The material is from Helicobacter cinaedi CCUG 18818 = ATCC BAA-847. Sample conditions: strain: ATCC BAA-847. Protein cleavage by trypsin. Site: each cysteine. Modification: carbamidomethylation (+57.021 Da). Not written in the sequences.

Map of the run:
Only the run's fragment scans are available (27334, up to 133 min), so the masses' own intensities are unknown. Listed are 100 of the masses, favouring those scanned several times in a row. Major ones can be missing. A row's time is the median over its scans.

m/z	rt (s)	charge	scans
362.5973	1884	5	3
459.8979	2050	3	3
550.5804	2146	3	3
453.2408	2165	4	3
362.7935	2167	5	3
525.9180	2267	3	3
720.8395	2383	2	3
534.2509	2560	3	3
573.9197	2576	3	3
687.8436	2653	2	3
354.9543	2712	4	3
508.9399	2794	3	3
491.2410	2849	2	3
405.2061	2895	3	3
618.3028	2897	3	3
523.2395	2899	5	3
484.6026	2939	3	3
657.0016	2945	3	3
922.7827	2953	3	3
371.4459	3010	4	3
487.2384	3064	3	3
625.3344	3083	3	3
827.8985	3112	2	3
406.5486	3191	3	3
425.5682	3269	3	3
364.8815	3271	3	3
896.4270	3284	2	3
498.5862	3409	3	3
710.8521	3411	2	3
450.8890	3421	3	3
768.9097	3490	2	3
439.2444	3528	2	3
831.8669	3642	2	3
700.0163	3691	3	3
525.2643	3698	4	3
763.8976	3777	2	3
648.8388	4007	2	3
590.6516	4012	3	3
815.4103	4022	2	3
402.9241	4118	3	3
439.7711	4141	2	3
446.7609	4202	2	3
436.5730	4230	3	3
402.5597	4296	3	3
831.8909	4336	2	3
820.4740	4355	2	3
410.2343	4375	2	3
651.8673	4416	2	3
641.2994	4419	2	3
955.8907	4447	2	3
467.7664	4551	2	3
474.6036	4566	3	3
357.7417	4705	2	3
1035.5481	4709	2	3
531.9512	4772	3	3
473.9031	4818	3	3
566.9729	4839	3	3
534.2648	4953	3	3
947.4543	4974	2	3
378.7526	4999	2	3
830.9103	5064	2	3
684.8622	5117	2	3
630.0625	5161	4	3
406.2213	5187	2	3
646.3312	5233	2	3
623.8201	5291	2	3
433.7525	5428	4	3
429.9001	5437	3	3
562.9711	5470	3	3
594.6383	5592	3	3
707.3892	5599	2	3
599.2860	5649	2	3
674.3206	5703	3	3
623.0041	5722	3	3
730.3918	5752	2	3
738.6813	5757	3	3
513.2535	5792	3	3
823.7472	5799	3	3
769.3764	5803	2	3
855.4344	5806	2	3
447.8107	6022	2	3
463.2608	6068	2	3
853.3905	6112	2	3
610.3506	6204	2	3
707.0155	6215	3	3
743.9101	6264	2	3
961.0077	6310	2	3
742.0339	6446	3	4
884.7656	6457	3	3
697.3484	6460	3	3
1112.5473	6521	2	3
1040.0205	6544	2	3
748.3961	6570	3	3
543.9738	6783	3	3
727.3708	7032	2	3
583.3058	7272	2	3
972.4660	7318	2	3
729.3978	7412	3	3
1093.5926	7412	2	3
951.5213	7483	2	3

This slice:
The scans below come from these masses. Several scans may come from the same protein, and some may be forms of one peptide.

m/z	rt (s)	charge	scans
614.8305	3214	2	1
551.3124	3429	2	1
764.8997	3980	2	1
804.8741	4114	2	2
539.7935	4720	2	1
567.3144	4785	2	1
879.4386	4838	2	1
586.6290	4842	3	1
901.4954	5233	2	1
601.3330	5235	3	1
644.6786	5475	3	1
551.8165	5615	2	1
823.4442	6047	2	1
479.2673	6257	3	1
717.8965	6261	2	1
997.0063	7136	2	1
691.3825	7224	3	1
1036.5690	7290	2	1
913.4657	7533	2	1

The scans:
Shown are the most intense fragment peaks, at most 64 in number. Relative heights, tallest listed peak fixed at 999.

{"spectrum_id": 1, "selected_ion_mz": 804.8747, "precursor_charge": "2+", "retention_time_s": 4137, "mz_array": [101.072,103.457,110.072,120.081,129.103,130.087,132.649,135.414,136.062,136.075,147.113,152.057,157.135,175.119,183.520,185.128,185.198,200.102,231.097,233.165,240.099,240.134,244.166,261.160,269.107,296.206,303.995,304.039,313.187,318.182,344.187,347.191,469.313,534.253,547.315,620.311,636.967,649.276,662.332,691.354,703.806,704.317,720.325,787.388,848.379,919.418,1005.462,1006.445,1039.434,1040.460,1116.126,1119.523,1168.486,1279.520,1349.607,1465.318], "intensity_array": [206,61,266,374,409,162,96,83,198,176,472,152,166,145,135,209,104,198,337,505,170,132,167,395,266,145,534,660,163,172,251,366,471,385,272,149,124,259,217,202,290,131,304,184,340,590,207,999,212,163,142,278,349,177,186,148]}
Peak labels: 101.07: Imm-Q; 120.08: Imm-F; 129.10: y1-H2O; 130.09: y1-NH3; 147.11: y1; 157.14: a2; 185.13: b2; 313.19: b3; 347.19: y3; 547.32: y5; 662.33: y6; 703.81: y12-H2O^2+; 1168.49: y10; 1279.52: y11-NH3
Best match: LAQQEDDFDSIAEK (secure, 99%)
Protein: Peptidase M16 inactive domain protein (HCCG_00891, A0ABN0B9U6)
Probably co-isolated: LFTELSAQADSQGDK [z=2] - 261.16: b2; 534.25: y5; 649.28: y6; 1006.45: y10; 1119.52: y11; 1349.61: y13

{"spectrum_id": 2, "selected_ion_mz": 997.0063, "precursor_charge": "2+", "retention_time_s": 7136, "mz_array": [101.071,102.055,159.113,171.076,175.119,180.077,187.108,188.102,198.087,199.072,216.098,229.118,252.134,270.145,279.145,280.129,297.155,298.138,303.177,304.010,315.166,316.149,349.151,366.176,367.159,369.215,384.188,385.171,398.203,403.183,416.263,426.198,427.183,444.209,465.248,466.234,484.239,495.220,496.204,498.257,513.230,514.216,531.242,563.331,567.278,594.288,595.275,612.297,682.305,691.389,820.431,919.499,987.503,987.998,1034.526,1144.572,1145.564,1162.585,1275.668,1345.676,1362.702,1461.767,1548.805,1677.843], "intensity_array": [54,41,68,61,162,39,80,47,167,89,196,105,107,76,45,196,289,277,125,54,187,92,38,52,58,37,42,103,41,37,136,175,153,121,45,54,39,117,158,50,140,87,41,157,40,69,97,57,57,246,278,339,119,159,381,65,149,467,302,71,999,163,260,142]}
Peak labels: 101.07: a1; 102.06: Imm-E; 159.11: internal SV-CO; 175.12: y1; 187.11: internal SV; 188.10: a2; 198.09: b2-H2O; 199.07: b2-NH3; 216.10: b2; 229.12: internal VE; 297.16: b3-H2O; 298.14: b3-NH3; 303.18: y2; 315.17: b3; 316.15: internal SVE; 403.18: internal SVES; 416.26: y3; 426.20: b4-H2O; 427.18: b4-NH3; 444.21: b4; 513.23: b5-H2O; 514.22: b5-NH3; 531.24: b5; 563.33: y4; 612.30: b6-H2O; 691.39: y5; 820.43: y6; 919.50: y7; 987.50: precursor-H2O^2+; 988.00: precursor-NH3^2+; 1034.53: y8; 1144.57: y9-H2O; 1145.56: y9-NH3; 1162.59: y9; 1275.67: y10; 1345.68: y11-NH3; 1362.70: y11; 1461.77: y12; 1548.81: y13; 1677.84: y14
Best match: QSVESVSLQDVEQFLQR as its M+1 isotope (secure, 99%)
Protein: Peptidase M16 inactive domain protein (HCCG_00891, A0ABN0B9U6)

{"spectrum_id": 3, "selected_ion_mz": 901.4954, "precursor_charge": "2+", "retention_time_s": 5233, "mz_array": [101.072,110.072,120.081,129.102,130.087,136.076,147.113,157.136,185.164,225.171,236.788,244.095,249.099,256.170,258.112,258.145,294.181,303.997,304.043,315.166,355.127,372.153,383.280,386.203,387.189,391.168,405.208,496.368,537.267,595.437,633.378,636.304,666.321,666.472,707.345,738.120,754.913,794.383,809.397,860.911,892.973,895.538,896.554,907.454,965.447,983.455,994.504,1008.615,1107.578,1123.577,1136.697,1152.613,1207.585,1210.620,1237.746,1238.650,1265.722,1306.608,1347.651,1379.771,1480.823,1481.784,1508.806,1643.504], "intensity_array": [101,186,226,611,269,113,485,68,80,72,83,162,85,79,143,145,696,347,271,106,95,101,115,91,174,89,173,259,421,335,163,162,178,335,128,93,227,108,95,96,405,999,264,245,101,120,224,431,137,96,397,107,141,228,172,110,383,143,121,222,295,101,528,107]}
Peak labels: 101.07: Imm-Q; 120.08: Imm-F; 129.10: y1-H2O; 130.09: y1-NH3; 147.11: y1; 244.10: internal EN; 258.11: internal QE; 294.18: y2; 372.15: internal QEN; 383.28: b3; 405.21: y3-H2O; 496.37: b4; 537.27: y4; 595.44: b5; 666.32: y5; 666.47: b6; 754.91: b14^2+; 794.38: y6; 892.97: precursor-NH3^2+; 895.54: b9; 907.45: y7; 1008.62: b10; 1136.70: b11; 1265.72: b12; 1306.61: y12; 1379.77: b13; 1480.82: a14; 1508.81: b14
Best match: RLIIVAGGDLQENEFK (secure, 99%)
Protein: Peptidase M16 inactive domain protein (HCCG_00891, A0ABN0B9U6)

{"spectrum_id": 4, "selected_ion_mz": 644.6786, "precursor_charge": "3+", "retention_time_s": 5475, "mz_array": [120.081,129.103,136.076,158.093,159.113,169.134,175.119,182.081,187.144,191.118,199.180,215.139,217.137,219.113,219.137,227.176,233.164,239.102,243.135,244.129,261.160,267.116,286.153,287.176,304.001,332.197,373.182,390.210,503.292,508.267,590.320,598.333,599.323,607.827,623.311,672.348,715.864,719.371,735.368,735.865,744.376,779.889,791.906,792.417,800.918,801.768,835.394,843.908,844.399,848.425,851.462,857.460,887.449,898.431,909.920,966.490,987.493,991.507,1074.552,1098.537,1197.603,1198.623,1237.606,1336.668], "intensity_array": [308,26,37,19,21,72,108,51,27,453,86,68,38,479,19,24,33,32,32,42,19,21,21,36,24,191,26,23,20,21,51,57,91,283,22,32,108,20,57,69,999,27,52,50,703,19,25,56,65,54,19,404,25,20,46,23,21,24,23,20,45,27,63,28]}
Peak labels: 120.08: Imm-F; 158.09: y1-NH3; 175.12: y1; 191.12: a2; 199.18: internal LL-CO; 219.11: b2; 227.18: internal LL; 233.16: internal FL-CO; 261.16: internal FL; 286.15: y2-NH3; 332.20: b3; 373.18: y3-NH3; 390.21: y3; 503.29: y4; 590.32: y5; 598.33: b11-H2O^2+; 607.83: y10^2+; 672.35: y11^2+; 715.86: y12^2+; 719.37: y6; 735.37: y13-H2O^2+; 735.87: y13-NH3^2+; 744.38: y13^2+; 791.91: y14-H2O^2+; 800.92: y14^2+; 857.46: y15^2+; 987.49: y8-NH3
Best match: AFLLGSEPLREESLSQR (secure, 99%)
Protein: Peptidase M16 inactive domain protein (HCCG_00891, A0ABN0B9U6)

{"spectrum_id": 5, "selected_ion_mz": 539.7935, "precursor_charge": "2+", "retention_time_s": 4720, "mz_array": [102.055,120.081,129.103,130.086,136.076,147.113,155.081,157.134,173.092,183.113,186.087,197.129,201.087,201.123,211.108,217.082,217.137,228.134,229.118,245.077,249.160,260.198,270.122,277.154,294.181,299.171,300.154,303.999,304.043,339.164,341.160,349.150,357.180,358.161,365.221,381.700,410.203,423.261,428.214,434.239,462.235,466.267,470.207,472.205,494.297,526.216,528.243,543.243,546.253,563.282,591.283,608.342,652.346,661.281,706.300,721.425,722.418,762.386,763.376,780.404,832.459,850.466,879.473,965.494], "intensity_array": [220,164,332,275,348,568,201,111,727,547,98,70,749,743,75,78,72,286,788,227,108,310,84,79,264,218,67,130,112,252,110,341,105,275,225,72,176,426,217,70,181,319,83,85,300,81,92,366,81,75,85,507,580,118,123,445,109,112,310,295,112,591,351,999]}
Peak labels: 102.06: Imm-E; 129.10: y1-H2O; 130.09: y1-NH3; 136.08: Imm-Y; 147.11: y1; 186.09: internal NA; 201.12: a2; 211.11: b2-H2O; 217.08: internal DE-CO; 228.13: internal LN; 229.12: b2; 245.08: internal DE; 249.16: internal YI-CO; 260.20: y2; 277.15: internal YI; 299.17: internal LNA; 349.15: internal NAY; 358.16: b3; 423.26: y3; 462.24: internal LNAY; 472.21: internal DELN; 494.30: y4; 608.34: y5; 721.43: y6; 832.46: y7-H2O; 850.47: y7; 965.49: y8
Best match: LDELNAYIK (secure, 99%)
Protein: Peptidase M16 inactive domain protein (HCCG_00891, A0ABN0B9U6)
Probably co-isolated: AEVQWTAFK [z=2] - 201.09: b2; 294.18: y2; 300.15: b3; 365.22: y3; 428.21: b4; 466.27: y4; 652.35: y5; 780.40: y6; 879.47: y7

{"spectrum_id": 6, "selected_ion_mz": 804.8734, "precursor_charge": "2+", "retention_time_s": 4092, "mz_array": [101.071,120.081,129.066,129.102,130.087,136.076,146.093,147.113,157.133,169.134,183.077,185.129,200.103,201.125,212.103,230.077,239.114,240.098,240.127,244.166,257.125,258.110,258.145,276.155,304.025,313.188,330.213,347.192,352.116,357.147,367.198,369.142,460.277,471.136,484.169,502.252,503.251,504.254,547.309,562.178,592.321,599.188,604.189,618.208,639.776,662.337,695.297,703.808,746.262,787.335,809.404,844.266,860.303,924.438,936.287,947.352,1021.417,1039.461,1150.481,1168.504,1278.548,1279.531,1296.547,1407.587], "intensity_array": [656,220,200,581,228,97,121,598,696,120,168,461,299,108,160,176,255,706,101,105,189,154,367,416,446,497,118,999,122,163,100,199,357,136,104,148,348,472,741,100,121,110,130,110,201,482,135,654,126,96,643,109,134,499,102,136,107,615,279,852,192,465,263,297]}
Same precursor as scan 1. Shared peaks include scan 1's b2, b3, y1, y3, y5, y6 and y10.
Peak labels: 101.07: Imm-Q; 120.08: Imm-F; 129.10: y1-H2O; 130.09: y1-NH3; 147.11: y1; 157.13: a2; 185.13: b2; 200.10: internal AQ; 201.13: internal SI; 240.10: internal QE-H2O; 257.13: internal QQ; 258.11: internal QE; 258.15: y2-H2O; 276.16: y2; 313.19: b3; 347.19: y3; 460.28: y4; 547.31: y5; 639.78: y11-H2O^2+; 662.34: y6; 703.81: y12-H2O^2+; 809.40: y7; 924.44: y8; 1039.46: y9; 1150.48: y10-H2O; 1168.50: y10; 1278.55: y11-H2O; 1279.53: y11-NH3; 1296.55: y11; 1407.59: y12-NH3
Best match: LAQQEDDFDSIAEK (secure, 99%)
Protein: Peptidase M16 inactive domain protein (HCCG_00891, A0ABN0B9U6)

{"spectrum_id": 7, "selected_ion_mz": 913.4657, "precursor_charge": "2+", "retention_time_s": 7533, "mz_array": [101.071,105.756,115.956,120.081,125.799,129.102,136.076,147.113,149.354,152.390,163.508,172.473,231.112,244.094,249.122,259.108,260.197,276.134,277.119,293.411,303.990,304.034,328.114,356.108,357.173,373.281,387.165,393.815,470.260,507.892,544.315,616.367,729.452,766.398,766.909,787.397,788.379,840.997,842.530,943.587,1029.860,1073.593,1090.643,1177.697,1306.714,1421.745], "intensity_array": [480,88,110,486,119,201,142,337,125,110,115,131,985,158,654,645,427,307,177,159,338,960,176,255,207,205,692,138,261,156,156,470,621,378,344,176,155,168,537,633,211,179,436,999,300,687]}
Peak labels: 101.07: Imm-Q; 120.08: Imm-F; 129.10: y1-H2O; 147.11: y1; 244.09: internal QN(deam); 249.12: a2; 259.11: b2-H2O; 260.20: y2; 276.13: internal FQ; 277.12: b2; 373.28: y3; 387.17: b3-H2O; 470.26: internal LLNE; 616.37: y5; 729.45: y6; 766.40: y13-H2O^2+; 766.91: y13-NH3^2+; 842.53: y7; 943.59: y8; 1090.64: y9; 1177.70: y10; 1306.71: y11; 1421.75: y12
Best match: EFQN(deam)ESFTLLNELLK (probable, 90%)
Protein: Peptidase M16 inactive domain protein (HCCG_00891, A0ABN0B9U6)

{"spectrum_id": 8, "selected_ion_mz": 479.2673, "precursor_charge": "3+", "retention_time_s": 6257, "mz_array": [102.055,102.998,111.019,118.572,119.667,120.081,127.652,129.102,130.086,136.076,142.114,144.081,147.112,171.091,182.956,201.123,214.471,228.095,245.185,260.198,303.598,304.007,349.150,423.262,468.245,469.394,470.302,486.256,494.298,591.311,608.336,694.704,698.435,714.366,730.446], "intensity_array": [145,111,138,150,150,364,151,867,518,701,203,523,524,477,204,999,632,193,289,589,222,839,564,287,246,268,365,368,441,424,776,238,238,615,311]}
Peak labels: 102.06: Imm-E; 129.10: y1-H2O; 130.09: y1-NH3; 136.08: Imm-Y; 147.11: y1; 201.12: a2; 260.20: y2; 349.15: internal NAY; 423.26: y3; 470.30: b4; 486.26: internal KLDE; 494.30: y4; 591.31: y5-NH3; 608.34: y5; 714.37: b6
Best match: DLKLDELNAYIK as its M+1 isotope (secure, 99%)
Protein: Peptidase M16 inactive domain protein (HCCG_00891, A0ABN0B9U6)

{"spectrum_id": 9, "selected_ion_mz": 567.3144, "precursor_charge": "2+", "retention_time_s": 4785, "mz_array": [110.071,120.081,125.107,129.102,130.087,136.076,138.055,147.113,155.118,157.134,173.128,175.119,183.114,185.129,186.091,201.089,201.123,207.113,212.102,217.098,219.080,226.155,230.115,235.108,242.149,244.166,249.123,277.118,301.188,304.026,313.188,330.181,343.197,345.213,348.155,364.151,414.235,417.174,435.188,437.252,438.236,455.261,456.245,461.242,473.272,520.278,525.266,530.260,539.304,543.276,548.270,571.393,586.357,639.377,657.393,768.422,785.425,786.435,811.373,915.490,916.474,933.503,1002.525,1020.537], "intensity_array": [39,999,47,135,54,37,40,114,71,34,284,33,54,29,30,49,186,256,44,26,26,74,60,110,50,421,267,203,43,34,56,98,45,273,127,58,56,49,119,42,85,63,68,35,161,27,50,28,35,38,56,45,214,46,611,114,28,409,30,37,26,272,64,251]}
Peak labels: 120.08: Imm-F; 129.10: y1-H2O; 130.09: y1-NH3; 147.11: y1; 157.13: internal AI-CO; 173.13: a2; 183.11: b2-H2O; 185.13: internal AI; 201.09: internal EA; 201.12: b2; 207.11: internal SF-CO; 212.10: internal QT-H2O; 217.10: internal SF-H2O; 226.16: y2-H2O; 230.12: internal QT; 235.11: internal SF; 242.15: internal IQ; 244.17: y2; 249.12: internal FE-CO; 277.12: internal FE; 313.19: internal AIQ; 330.18: b3-H2O; 343.20: internal IQT; 345.21: y3; 348.16: internal FEA; 364.15: internal SFE; 414.24: internal AIQT; 435.19: internal SFEA; 455.26: y4-H2O; 456.25: y4-NH3; 461.24: internal FEAI; 473.27: y4; 520.28: a5; 530.26: b5-H2O; 548.27: b5; 586.36: y5; 639.38: y6-H2O; 657.39: y6; 768.42: y7-H2O; 786.44: y7; 915.49: y8-H2O; 916.47: y8-NH3; 933.50: y8; 1002.53: y9-H2O; 1020.54: y9
Best match: LSFEAIQTPK (secure, 99%)
Protein: Peptidase M16 inactive domain protein (HCCG_00891, A0ABN0B9U6)

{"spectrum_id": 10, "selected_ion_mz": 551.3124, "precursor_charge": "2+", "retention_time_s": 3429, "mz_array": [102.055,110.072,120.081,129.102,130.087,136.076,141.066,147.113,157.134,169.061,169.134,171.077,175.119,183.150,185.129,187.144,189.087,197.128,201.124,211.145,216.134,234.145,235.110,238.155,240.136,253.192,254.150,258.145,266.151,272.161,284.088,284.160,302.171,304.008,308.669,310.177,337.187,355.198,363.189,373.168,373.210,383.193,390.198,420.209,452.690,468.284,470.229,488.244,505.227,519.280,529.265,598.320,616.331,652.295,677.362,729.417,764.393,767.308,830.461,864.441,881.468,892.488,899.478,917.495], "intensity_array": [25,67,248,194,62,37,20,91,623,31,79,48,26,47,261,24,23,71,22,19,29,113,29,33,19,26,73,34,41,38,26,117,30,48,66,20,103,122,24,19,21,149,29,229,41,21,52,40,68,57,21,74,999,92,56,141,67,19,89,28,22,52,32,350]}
Peak labels: 102.06: Imm-E; 129.10: y1-H2O; 130.09: y1-NH3; 147.11: y1; 157.13: a2; 169.13: internal PV-CO; 171.08: internal ST-H2O; 183.15: internal LP-CO; 185.13: b2; 189.09: internal ST; 197.13: internal PV; 201.12: internal LS; 211.15: internal LP; 216.13: y2-H2O; 234.15: y2; 254.15: b3-H2O; 272.16: b3; 284.16: internal LST-H2O; 302.17: internal LST; 308.67: y6^2+; 355.20: b4-H2O; 363.19: y3; 373.21: b4; 383.19: internal PVGE; 420.21: y4; 468.28: b5-H2O; 470.23: internal PVGES; 519.28: y5; 598.32: y6-H2O; 616.33: y6; 729.42: y7; 830.46: y8; 899.48: y9-H2O; 917.50: y9
Best match: ALSTLPVGESK (secure, 99%)
Protein: Peptidase M16 inactive domain protein (HCCG_00891, A0ABN0B9U6)

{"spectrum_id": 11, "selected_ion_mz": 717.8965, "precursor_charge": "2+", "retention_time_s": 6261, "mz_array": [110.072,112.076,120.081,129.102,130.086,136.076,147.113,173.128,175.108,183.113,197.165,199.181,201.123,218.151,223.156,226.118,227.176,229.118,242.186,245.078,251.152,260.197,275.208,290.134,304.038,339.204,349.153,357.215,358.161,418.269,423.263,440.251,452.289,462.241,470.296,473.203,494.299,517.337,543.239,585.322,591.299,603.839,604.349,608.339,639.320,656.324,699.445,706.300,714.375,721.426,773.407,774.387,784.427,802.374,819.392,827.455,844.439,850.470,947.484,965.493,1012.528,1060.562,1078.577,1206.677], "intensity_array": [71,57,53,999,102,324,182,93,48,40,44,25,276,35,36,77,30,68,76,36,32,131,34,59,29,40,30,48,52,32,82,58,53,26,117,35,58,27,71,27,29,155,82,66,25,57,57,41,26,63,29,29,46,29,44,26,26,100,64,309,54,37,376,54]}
Compared with scan 5, this peptide measures about 356.21 Da heavier. Shared peaks include scan 5's y1, y2, y3, y4, y5, y6, y7 and y8. Moved by the same mass: scan 5's b2 to 585.32 (b5 here), b3 to 714.38 (b6 here).
Peak labels: 129.10: y1-H2O; 130.09: y1-NH3; 136.08: Imm-Y; 147.11: y1; 201.12: a2; 229.12: b2; 242.19: y2-H2O; 245.08: internal DE; 260.20: y2; 339.20: b3-H2O; 349.15: internal NAY; 357.22: b3; 358.16: internal LDE; 423.26: y3; 452.29: b4-H2O; 462.24: b8-H2O^2+; 470.30: b4; 494.30: y4; 585.32: b5; 603.84: y10^2+; 608.34: y5; 714.38: b6; 721.43: y6; 827.46: b7; 850.47: y7; 947.48: y8-H2O; 965.49: y8; 1012.53: b9; 1060.56: y9-H2O; 1078.58: y9; 1206.68: y10
Best match: DLKLDELNAYIK (secure, 99%)
Protein: Peptidase M16 inactive domain protein (HCCG_00891, A0ABN0B9U6)

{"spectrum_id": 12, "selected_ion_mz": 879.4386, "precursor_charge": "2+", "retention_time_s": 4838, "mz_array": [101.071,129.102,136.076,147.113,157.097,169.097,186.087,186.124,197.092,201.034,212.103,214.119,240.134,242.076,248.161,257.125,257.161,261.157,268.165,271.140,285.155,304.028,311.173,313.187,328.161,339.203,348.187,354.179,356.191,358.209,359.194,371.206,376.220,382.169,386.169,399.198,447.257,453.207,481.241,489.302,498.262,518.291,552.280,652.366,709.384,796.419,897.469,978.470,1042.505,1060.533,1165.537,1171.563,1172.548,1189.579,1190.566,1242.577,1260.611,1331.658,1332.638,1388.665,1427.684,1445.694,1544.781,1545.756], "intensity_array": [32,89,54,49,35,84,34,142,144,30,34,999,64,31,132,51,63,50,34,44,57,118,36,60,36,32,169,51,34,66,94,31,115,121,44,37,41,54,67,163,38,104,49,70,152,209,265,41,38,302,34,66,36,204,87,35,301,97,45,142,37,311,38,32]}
Peak labels: 101.07: Imm-Q; 129.10: y1-H2O; 136.08: Imm-Y; 147.11: y1; 157.10: internal VG; 186.09: internal GGA; 186.12: a2; 197.09: b2-NH3; 214.12: b2; 248.16: y2; 257.13: internal GGAA; 271.14: internal NVG; 285.16: internal VGGA; 313.19: b3; 328.16: internal NVGG; 358.21: y3-H2O; 359.19: y3-NH3; 376.22: y3; 481.24: b6-NH3; 489.30: y4; 498.26: b6; 552.28: b7-NH3; 652.37: y5; 709.38: y6; 796.42: y7; 897.47: y8; 1060.53: y9; 1171.56: y10-H2O; 1172.55: y10-NH3; 1189.58: y10; 1260.61: y11; 1331.66: y12; 1388.67: y13; 1427.68: y14-H2O; 1445.69: y14; 1544.78: y15
Best match: VNVGGAAEYTSGYLQTK (secure, 99%)
Protein: Peptidase M16 inactive domain protein (HCCG_00891, A0ABN0B9U6)

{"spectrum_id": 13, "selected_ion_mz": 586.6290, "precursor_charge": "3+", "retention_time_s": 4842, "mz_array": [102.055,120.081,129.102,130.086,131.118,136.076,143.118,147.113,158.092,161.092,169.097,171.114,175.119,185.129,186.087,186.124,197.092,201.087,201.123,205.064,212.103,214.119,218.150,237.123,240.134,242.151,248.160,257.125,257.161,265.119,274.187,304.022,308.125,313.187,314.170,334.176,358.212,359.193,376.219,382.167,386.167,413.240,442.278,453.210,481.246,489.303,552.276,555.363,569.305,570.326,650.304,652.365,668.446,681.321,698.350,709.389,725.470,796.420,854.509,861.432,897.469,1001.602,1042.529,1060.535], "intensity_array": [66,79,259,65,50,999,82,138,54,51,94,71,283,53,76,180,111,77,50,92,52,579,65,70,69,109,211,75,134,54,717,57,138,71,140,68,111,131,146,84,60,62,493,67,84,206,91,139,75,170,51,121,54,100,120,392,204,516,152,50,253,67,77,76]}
The same neutral mass as scan 12, in a different charge state and at about the same time. The peaks in common include scan 12's y2, y3, y4, y5, y6, y7, y8 and y9.
Peak labels: 102.06: Imm-E; 129.10: y1-H2O; 130.09: y1-NH3; 136.08: Imm-Y; 147.11: y1; 186.09: internal GGA; 186.12: a2; 197.09: b2-NH3; 201.09: internal AE; 214.12: b2; 237.12: internal YT-CO; 242.15: internal LQ; 248.16: y2; 257.13: internal GGAA; 265.12: internal YT; 308.13: internal SGY; 313.19: b3; 334.18: internal GYL; 358.21: y3-H2O; 359.19: y3-NH3; 376.22: y3; 489.30: y4; 552.28: b7-NH3; 569.31: b7; 652.37: y5; 681.32: b8-NH3; 698.35: b8; 709.39: y6; 796.42: y7; 897.47: y8; 1042.53: y9-H2O; 1060.54: y9
Best match: VNVGGAAEYTSGYLQTK (secure, 99%)
Protein: Peptidase M16 inactive domain protein (HCCG_00891, A0ABN0B9U6)
Probably co-isolated: M(ox)GNEGLIPGLR [z=2] - 175.12: y1; 205.06: b2; 442.28: y4; 555.36: y5; 668.45: y6; 725.47: y7; 854.51: y8

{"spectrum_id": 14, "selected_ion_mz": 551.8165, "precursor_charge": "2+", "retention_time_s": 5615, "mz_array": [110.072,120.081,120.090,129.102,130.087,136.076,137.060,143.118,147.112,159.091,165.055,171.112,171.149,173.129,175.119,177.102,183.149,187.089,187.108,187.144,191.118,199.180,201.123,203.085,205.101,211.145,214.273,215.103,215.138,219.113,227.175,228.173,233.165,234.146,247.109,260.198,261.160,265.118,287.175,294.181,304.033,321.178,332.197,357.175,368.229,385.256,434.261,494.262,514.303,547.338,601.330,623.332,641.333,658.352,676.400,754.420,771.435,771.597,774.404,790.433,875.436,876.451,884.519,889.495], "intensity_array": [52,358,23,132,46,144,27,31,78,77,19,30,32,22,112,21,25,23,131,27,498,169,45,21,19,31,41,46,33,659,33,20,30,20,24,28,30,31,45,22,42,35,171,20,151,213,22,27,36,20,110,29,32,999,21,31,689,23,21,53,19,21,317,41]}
Against scan 4, the neutral mass is about 829.40 Da lighter. Recurring here: scan 4's b2, b3 and y1.
Peak labels: 120.08: Imm-F; 143.12: internal LG-CO; 171.11: internal LG; 175.12: y1; 183.15: internal PL-CO; 191.12: a2; 199.18: internal LL-CO; 211.15: internal PL; 219.11: b2; 227.18: internal LL; 233.17: internal FL-CO; 261.16: internal FL; 332.20: b3; 368.23: y3-NH3; 385.26: y3; 514.30: y4; 601.33: y5; 658.35: y6; 771.44: y7; 884.52: y8
Best match: AFLLGSEPLR (secure, 99%)
Protein: Peptidase M16 inactive domain protein (HCCG_00891, A0ABN0B9U6)

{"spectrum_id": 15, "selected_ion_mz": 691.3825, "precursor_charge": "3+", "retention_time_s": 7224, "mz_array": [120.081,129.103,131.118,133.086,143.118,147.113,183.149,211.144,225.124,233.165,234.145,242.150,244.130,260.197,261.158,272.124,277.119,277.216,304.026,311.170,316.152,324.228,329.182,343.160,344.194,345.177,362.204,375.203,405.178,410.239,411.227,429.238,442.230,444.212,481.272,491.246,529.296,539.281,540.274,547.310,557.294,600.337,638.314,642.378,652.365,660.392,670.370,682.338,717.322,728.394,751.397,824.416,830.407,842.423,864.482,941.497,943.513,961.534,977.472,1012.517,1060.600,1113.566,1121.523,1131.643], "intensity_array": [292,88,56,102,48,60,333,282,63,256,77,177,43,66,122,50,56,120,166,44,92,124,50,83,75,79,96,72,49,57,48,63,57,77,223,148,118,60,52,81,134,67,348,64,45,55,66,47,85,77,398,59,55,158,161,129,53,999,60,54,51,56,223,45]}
Peak labels: 120.08: Imm-F; 129.10: y1-H2O; 147.11: y1; 183.15: internal PL-CO; 211.14: internal PL; 225.12: b2-NH3; 233.17: internal LF-CO; 234.15: y2; 242.15: b2; 261.16: internal LF; 272.12: internal N(deam)GV; 277.12: internal FE; 311.17: b3-H2O; 316.15: internal SVE; 324.23: internal PLL; 329.18: b3; 343.16: internal N(deam)GVA; 344.19: y3-H2O; 345.18: y3-NH3; 362.20: y3; 405.18: internal FEQ; 410.24: b4-H2O; 411.23: b4-NH3; 444.21: internal QSVE; 481.27: y8^2+; 491.25: y4; 529.30: a5; 539.28: b5-H2O; 557.29: b5; 600.34: internal PLLFE; 638.31: y5; 642.38: a6; 652.37: b6-H2O; 670.37: b6; 728.39: internal PLLFEQ; 751.40: y6; 824.42: b8-H2O; 842.42: b8; 864.48: y7; 941.50: b9; 961.53: y8; 1060.60: y9; 1131.64: y10
Best match: IQSVEIN(deam)GVAVPLLFEQSK (probable, 95%)
Protein: Peptidase M16 inactive domain protein (HCCG_00891, A0ABN0B9U6)

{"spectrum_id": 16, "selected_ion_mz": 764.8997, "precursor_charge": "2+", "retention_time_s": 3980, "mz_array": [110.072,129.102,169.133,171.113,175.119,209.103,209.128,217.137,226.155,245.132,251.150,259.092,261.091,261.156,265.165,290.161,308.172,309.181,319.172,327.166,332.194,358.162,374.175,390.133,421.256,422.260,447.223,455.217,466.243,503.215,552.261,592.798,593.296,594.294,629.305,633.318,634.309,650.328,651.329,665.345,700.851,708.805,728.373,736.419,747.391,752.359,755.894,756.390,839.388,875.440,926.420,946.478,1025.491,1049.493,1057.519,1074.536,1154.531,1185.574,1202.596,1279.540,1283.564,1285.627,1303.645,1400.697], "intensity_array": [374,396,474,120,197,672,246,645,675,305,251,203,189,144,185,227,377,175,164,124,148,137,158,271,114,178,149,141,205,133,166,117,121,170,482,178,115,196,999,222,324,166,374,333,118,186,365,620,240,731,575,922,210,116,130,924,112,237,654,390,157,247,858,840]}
Peak labels: 175.12: y1; 209.13: b2-NH3; 226.16: b2; 319.17: y3; 327.17: internal PTQ; 466.24: y4; 592.80: y10-H2O^2+; 593.30: y10-H2O^2+ isotope; 629.31: y5; 700.85: y12^2+; 728.37: y6; 755.89: precursor-H2O^2+; 756.39: precursor-NH3^2+; 875.44: y7; 946.48: y8; 1057.52: y9-NH3; 1074.54: y9; 1185.57: y10-NH3; 1202.60: y10; 1285.63: y11-H2O; 1303.65: y11; 1400.70: y12
Best match: KPTQQAFVYFGSR (secure, 99%)
Protein: Peptidase M16 inactive domain protein (HCCG_00891, A0ABN0B9U6)
Probably co-isolated: IMEEVSSGTFDANK [z=2] - 245.13: b2; 261.16: y2; 332.19: y3; 374.18: b3; 447.22: y4; 503.22: b4; 752.36: y7; 839.39: y8; 926.42: y9; 1025.49: y10; 1154.53: y11

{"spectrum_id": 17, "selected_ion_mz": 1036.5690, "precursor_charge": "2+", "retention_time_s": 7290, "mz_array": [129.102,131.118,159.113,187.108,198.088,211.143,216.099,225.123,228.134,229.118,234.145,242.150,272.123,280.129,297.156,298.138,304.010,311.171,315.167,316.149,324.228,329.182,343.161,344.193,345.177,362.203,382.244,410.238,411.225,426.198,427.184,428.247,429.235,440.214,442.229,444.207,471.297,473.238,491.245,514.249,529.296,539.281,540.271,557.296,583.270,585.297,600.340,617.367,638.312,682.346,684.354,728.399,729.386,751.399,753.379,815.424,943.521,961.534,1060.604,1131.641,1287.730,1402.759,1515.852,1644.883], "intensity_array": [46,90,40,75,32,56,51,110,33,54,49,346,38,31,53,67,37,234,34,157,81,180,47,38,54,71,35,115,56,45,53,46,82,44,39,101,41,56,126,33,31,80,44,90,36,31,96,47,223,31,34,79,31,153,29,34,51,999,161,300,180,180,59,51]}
The same neutral mass as scan 15, at another charge. Recurring here: that scan's y2, y3, y4, y5, y6, y8, y9 and y10.
Peak labels: 129.10: y1-H2O; 159.11: internal SV-CO; 187.11: internal SV; 198.09: internal QS-H2O; 211.14: internal PL; 216.10: internal QS; 225.12: b2-NH3; 228.13: internal GVA; 229.12: internal VE; 234.15: y2; 242.15: b2; 272.12: internal N(deam)GV; 297.16: internal QSV-H2O; 298.14: internal SVE-H2O; 311.17: b3-H2O; 315.17: internal QSV; 316.15: internal SVE; 324.23: internal PLL; 329.18: b3; 343.16: internal N(deam)GVA; 344.19: y3-H2O; 345.18: y3-NH3; 362.20: y3; 410.24: b4-H2O; 411.23: b4-NH3; 428.25: b4; 429.24: internal SVEI; 444.21: internal QSVE; 471.30: internal PLLF; 473.24: y4-H2O; 491.25: y4; 529.30: a5; 539.28: b5-H2O; 540.27: b5-NH3; 557.30: b5; 600.34: internal PLLFE; 638.31: y5; 728.40: internal PLLFEQ; 751.40: y6; 943.52: y8-H2O; 961.53: y8; 1060.60: y9; 1131.64: y10; 1287.73: y12; 1402.76: y13; 1515.85: y14; 1644.88: y15
Best match: IQSVEIN(deam)GVAVPLLFEQSK (secure, 99%)
Protein: Peptidase M16 inactive domain protein (HCCG_00891, A0ABN0B9U6)

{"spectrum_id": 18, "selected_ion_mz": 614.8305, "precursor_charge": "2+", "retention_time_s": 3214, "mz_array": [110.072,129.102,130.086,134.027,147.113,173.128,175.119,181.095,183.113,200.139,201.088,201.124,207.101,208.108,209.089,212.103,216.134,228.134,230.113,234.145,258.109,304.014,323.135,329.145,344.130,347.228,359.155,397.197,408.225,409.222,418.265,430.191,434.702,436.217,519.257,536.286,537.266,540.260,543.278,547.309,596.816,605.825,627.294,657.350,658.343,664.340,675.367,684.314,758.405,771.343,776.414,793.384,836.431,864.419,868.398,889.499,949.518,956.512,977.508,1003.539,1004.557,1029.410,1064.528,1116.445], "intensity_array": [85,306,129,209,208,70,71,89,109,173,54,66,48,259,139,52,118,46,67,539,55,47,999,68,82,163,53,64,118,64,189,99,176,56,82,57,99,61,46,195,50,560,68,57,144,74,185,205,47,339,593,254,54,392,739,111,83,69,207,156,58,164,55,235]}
Peak labels: 129.10: y1-H2O; 130.09: y1-NH3; 147.11: y1; 173.13: internal LS-CO; 183.11: internal LS-H2O; 200.14: internal NL-CO; 201.09: internal EA; 201.12: internal LS; 208.11: b2-H2O; 209.09: b2-NH3; 212.10: internal PN; 216.13: y2-H2O; 228.13: internal NL; 230.11: internal TQ; 234.15: y2; 258.11: internal QE; 323.14: b3-NH3; 329.15: internal QEA; 347.23: y3; 359.16: internal TQE; 418.27: y4; 430.19: internal TQEA; 436.22: b4-NH3; 536.29: b5-H2O; 537.27: b5-NH3; 547.31: y5; 605.83: precursor-H2O^2+; 657.35: y6-H2O; 658.34: y6-NH3; 664.34: b6-H2O; 675.37: y6; 758.41: y7-H2O; 776.41: y7; 793.38: b7-H2O; 864.42: b8-H2O; 889.50: y8; 977.51: b9-H2O; 1003.54: y9; 1064.53: b10-H2O
Best match: QPNLTQEALSK (secure, 99%)
Protein: Peptidase M16 inactive domain protein (HCCG_00891, A0ABN0B9U6)

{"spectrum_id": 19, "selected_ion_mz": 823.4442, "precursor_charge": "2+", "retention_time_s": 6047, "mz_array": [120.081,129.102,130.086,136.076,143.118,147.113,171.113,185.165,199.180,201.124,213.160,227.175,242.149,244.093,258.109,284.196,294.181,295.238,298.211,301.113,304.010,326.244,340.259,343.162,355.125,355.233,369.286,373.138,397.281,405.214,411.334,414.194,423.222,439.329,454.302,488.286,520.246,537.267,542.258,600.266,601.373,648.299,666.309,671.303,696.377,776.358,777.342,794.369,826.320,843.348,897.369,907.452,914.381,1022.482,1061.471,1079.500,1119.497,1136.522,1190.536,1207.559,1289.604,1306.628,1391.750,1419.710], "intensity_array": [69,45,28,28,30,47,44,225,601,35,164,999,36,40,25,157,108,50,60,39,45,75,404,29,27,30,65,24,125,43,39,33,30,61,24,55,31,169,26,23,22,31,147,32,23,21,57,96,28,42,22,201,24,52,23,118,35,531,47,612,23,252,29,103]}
Compared with scan 3, the neutral mass is about 156.10 Da lighter. Recurring here: that scan's y1, y2, y4, y5, y6, y7 and y12. Shifted by that mass: that scan's b3 to 227.18 (b2 here), b4 to 340.26 (b3 here), b5 to 439.33 (b4 here).
Peak labels: 120.08: Imm-F; 129.10: y1-H2O; 130.09: y1-NH3; 143.12: internal VA-CO; 147.11: y1; 171.11: internal VA; 185.17: internal IV-CO; 199.18: a2; 213.16: internal IV; 227.18: b2; 242.15: internal LQ; 244.09: internal EN; 258.11: internal QE; 284.20: internal IVA; 294.18: y2; 301.11: internal AGGD; 326.24: internal IIV; 340.26: b3; 343.16: internal GGDL; 355.13: internal ENE-H2O; 373.14: internal ENE; 397.28: internal IIVA; 405.21: y3-H2O; 411.33: a4; 423.22: y3; 439.33: b4; 537.27: y4; 648.30: y5-H2O; 666.31: y5; 776.36: y6-H2O; 777.34: y6-NH3; 794.37: y6; 907.45: y7; 1022.48: y8; 1079.50: y9; 1119.50: y10-NH3; 1136.52: y10; 1190.54: y11-NH3; 1207.56: y11; 1289.60: y12-NH3; 1306.63: y12; 1419.71: y13
Best match: LIIVAGGDLQENEFK (secure, 99%)
Protein: Peptidase M16 inactive domain protein (HCCG_00891, A0ABN0B9U6)

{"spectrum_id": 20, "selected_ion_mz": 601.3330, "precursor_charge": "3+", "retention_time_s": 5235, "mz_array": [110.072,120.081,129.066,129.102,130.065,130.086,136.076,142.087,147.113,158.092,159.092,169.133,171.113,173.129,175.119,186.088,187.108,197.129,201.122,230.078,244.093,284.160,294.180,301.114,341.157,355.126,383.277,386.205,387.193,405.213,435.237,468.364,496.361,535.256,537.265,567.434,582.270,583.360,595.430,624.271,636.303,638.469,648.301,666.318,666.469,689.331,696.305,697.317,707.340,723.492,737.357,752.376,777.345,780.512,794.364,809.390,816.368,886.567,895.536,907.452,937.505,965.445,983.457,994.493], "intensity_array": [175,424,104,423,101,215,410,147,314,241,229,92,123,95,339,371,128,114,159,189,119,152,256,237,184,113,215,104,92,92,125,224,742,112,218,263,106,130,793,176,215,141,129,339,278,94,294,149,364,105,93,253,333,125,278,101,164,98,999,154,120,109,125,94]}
The same neutral mass as scan 3, at another charge and at about the same time. Shared peaks include that scan's b6, b9, y1, y2, y4, y5, y6 and y7.
Peak labels: 120.08: Imm-F; 129.07: internal AG; 129.10: y1-H2O; 130.09: y1-NH3; 147.11: y1; 171.11: internal VA; 186.09: internal AGG; 230.08: internal GGD; 244.09: internal EN; 294.18: y2; 301.11: internal AGGD; 383.28: b3; 405.21: y3-H2O; 468.36: a4; 496.36: b4; 537.27: y4; 567.43: a5; 595.43: b5; 638.47: a6; 648.30: y5-H2O; 666.32: y5; 666.47: b6; 723.49: b7; 777.35: y6-NH3; 780.51: b8; 794.36: y6; 895.54: b9; 907.45: y7
Best match: RLIIVAGGDLQENEFK (secure, 99%)
Protein: Peptidase M16 inactive domain protein (HCCG_00891, A0ABN0B9U6)

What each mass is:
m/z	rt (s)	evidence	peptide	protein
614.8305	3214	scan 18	QPNLTQEALSK	Peptidase M16 inactive domain protein (A0ABN0B9U6)
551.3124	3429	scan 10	ALSTLPVGESK	Peptidase M16 inactive domain protein (A0ABN0B9U6)
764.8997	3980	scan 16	KPTQQAFVYFGSR	Peptidase M16 inactive domain protein (A0ABN0B9U6)
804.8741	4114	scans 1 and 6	LAQQEDDFDSIAEK	Peptidase M16 inactive domain protein (A0ABN0B9U6)
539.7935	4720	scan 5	LDELNAYIK	Peptidase M16 inactive domain protein (A0ABN0B9U6)
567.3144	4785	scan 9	LSFEAIQTPK	Peptidase M16 inactive domain protein (A0ABN0B9U6)
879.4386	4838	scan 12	VNVGGAAEYTSGYLQTK	Peptidase M16 inactive domain protein (A0ABN0B9U6)
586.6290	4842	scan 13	VNVGGAAEYTSGYLQTK	Peptidase M16 inactive domain protein (A0ABN0B9U6)
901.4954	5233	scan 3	RLIIVAGGDLQENEFK	Peptidase M16 inactive domain protein (A0ABN0B9U6)
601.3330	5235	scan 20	RLIIVAGGDLQENEFK	Peptidase M16 inactive domain protein (A0ABN0B9U6)
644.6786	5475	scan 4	AFLLGSEPLREESLSQR	Peptidase M16 inactive domain protein (A0ABN0B9U6)
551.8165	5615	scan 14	AFLLGSEPLR	Peptidase M16 inactive domain protein (A0ABN0B9U6)
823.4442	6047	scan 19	LIIVAGGDLQENEFK	Peptidase M16 inactive domain protein (A0ABN0B9U6)
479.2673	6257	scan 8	DLKLDELNAYIK as its M+1 isotope	Peptidase M16 inactive domain protein (A0ABN0B9U6)
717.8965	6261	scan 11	DLKLDELNAYIK	Peptidase M16 inactive domain protein (A0ABN0B9U6)
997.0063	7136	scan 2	QSVESVSLQDVEQFLQR as its M+1 isotope	Peptidase M16 inactive domain protein (A0ABN0B9U6)
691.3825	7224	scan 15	IQSVEIN(deam)GVAVPLLFEQSK	Peptidase M16 inactive domain protein (A0ABN0B9U6)
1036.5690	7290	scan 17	IQSVEIN(deam)GVAVPLLFEQSK	Peptidase M16 inactive domain protein (A0ABN0B9U6)
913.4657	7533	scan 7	EFQN(deam)ESFTLLNELLK	Peptidase M16 inactive domain protein (A0ABN0B9U6)

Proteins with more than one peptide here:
- Scans 1, 2, 3, 4, 5, 6, 7, 8, 9, 10, 11, 12, 13, 14, 15, 16, 17, 18, 19 and 20: 15 peptides of Peptidase M16 inactive domain protein (HCCG_00891, A0ABN0B9U6). These scans cover residues 14-32, 104-129, 138-151, 172-188, 194-209, 215-225, 228-237, 243-255, 301-317, 350-366 and 392-403 of its 417 residues.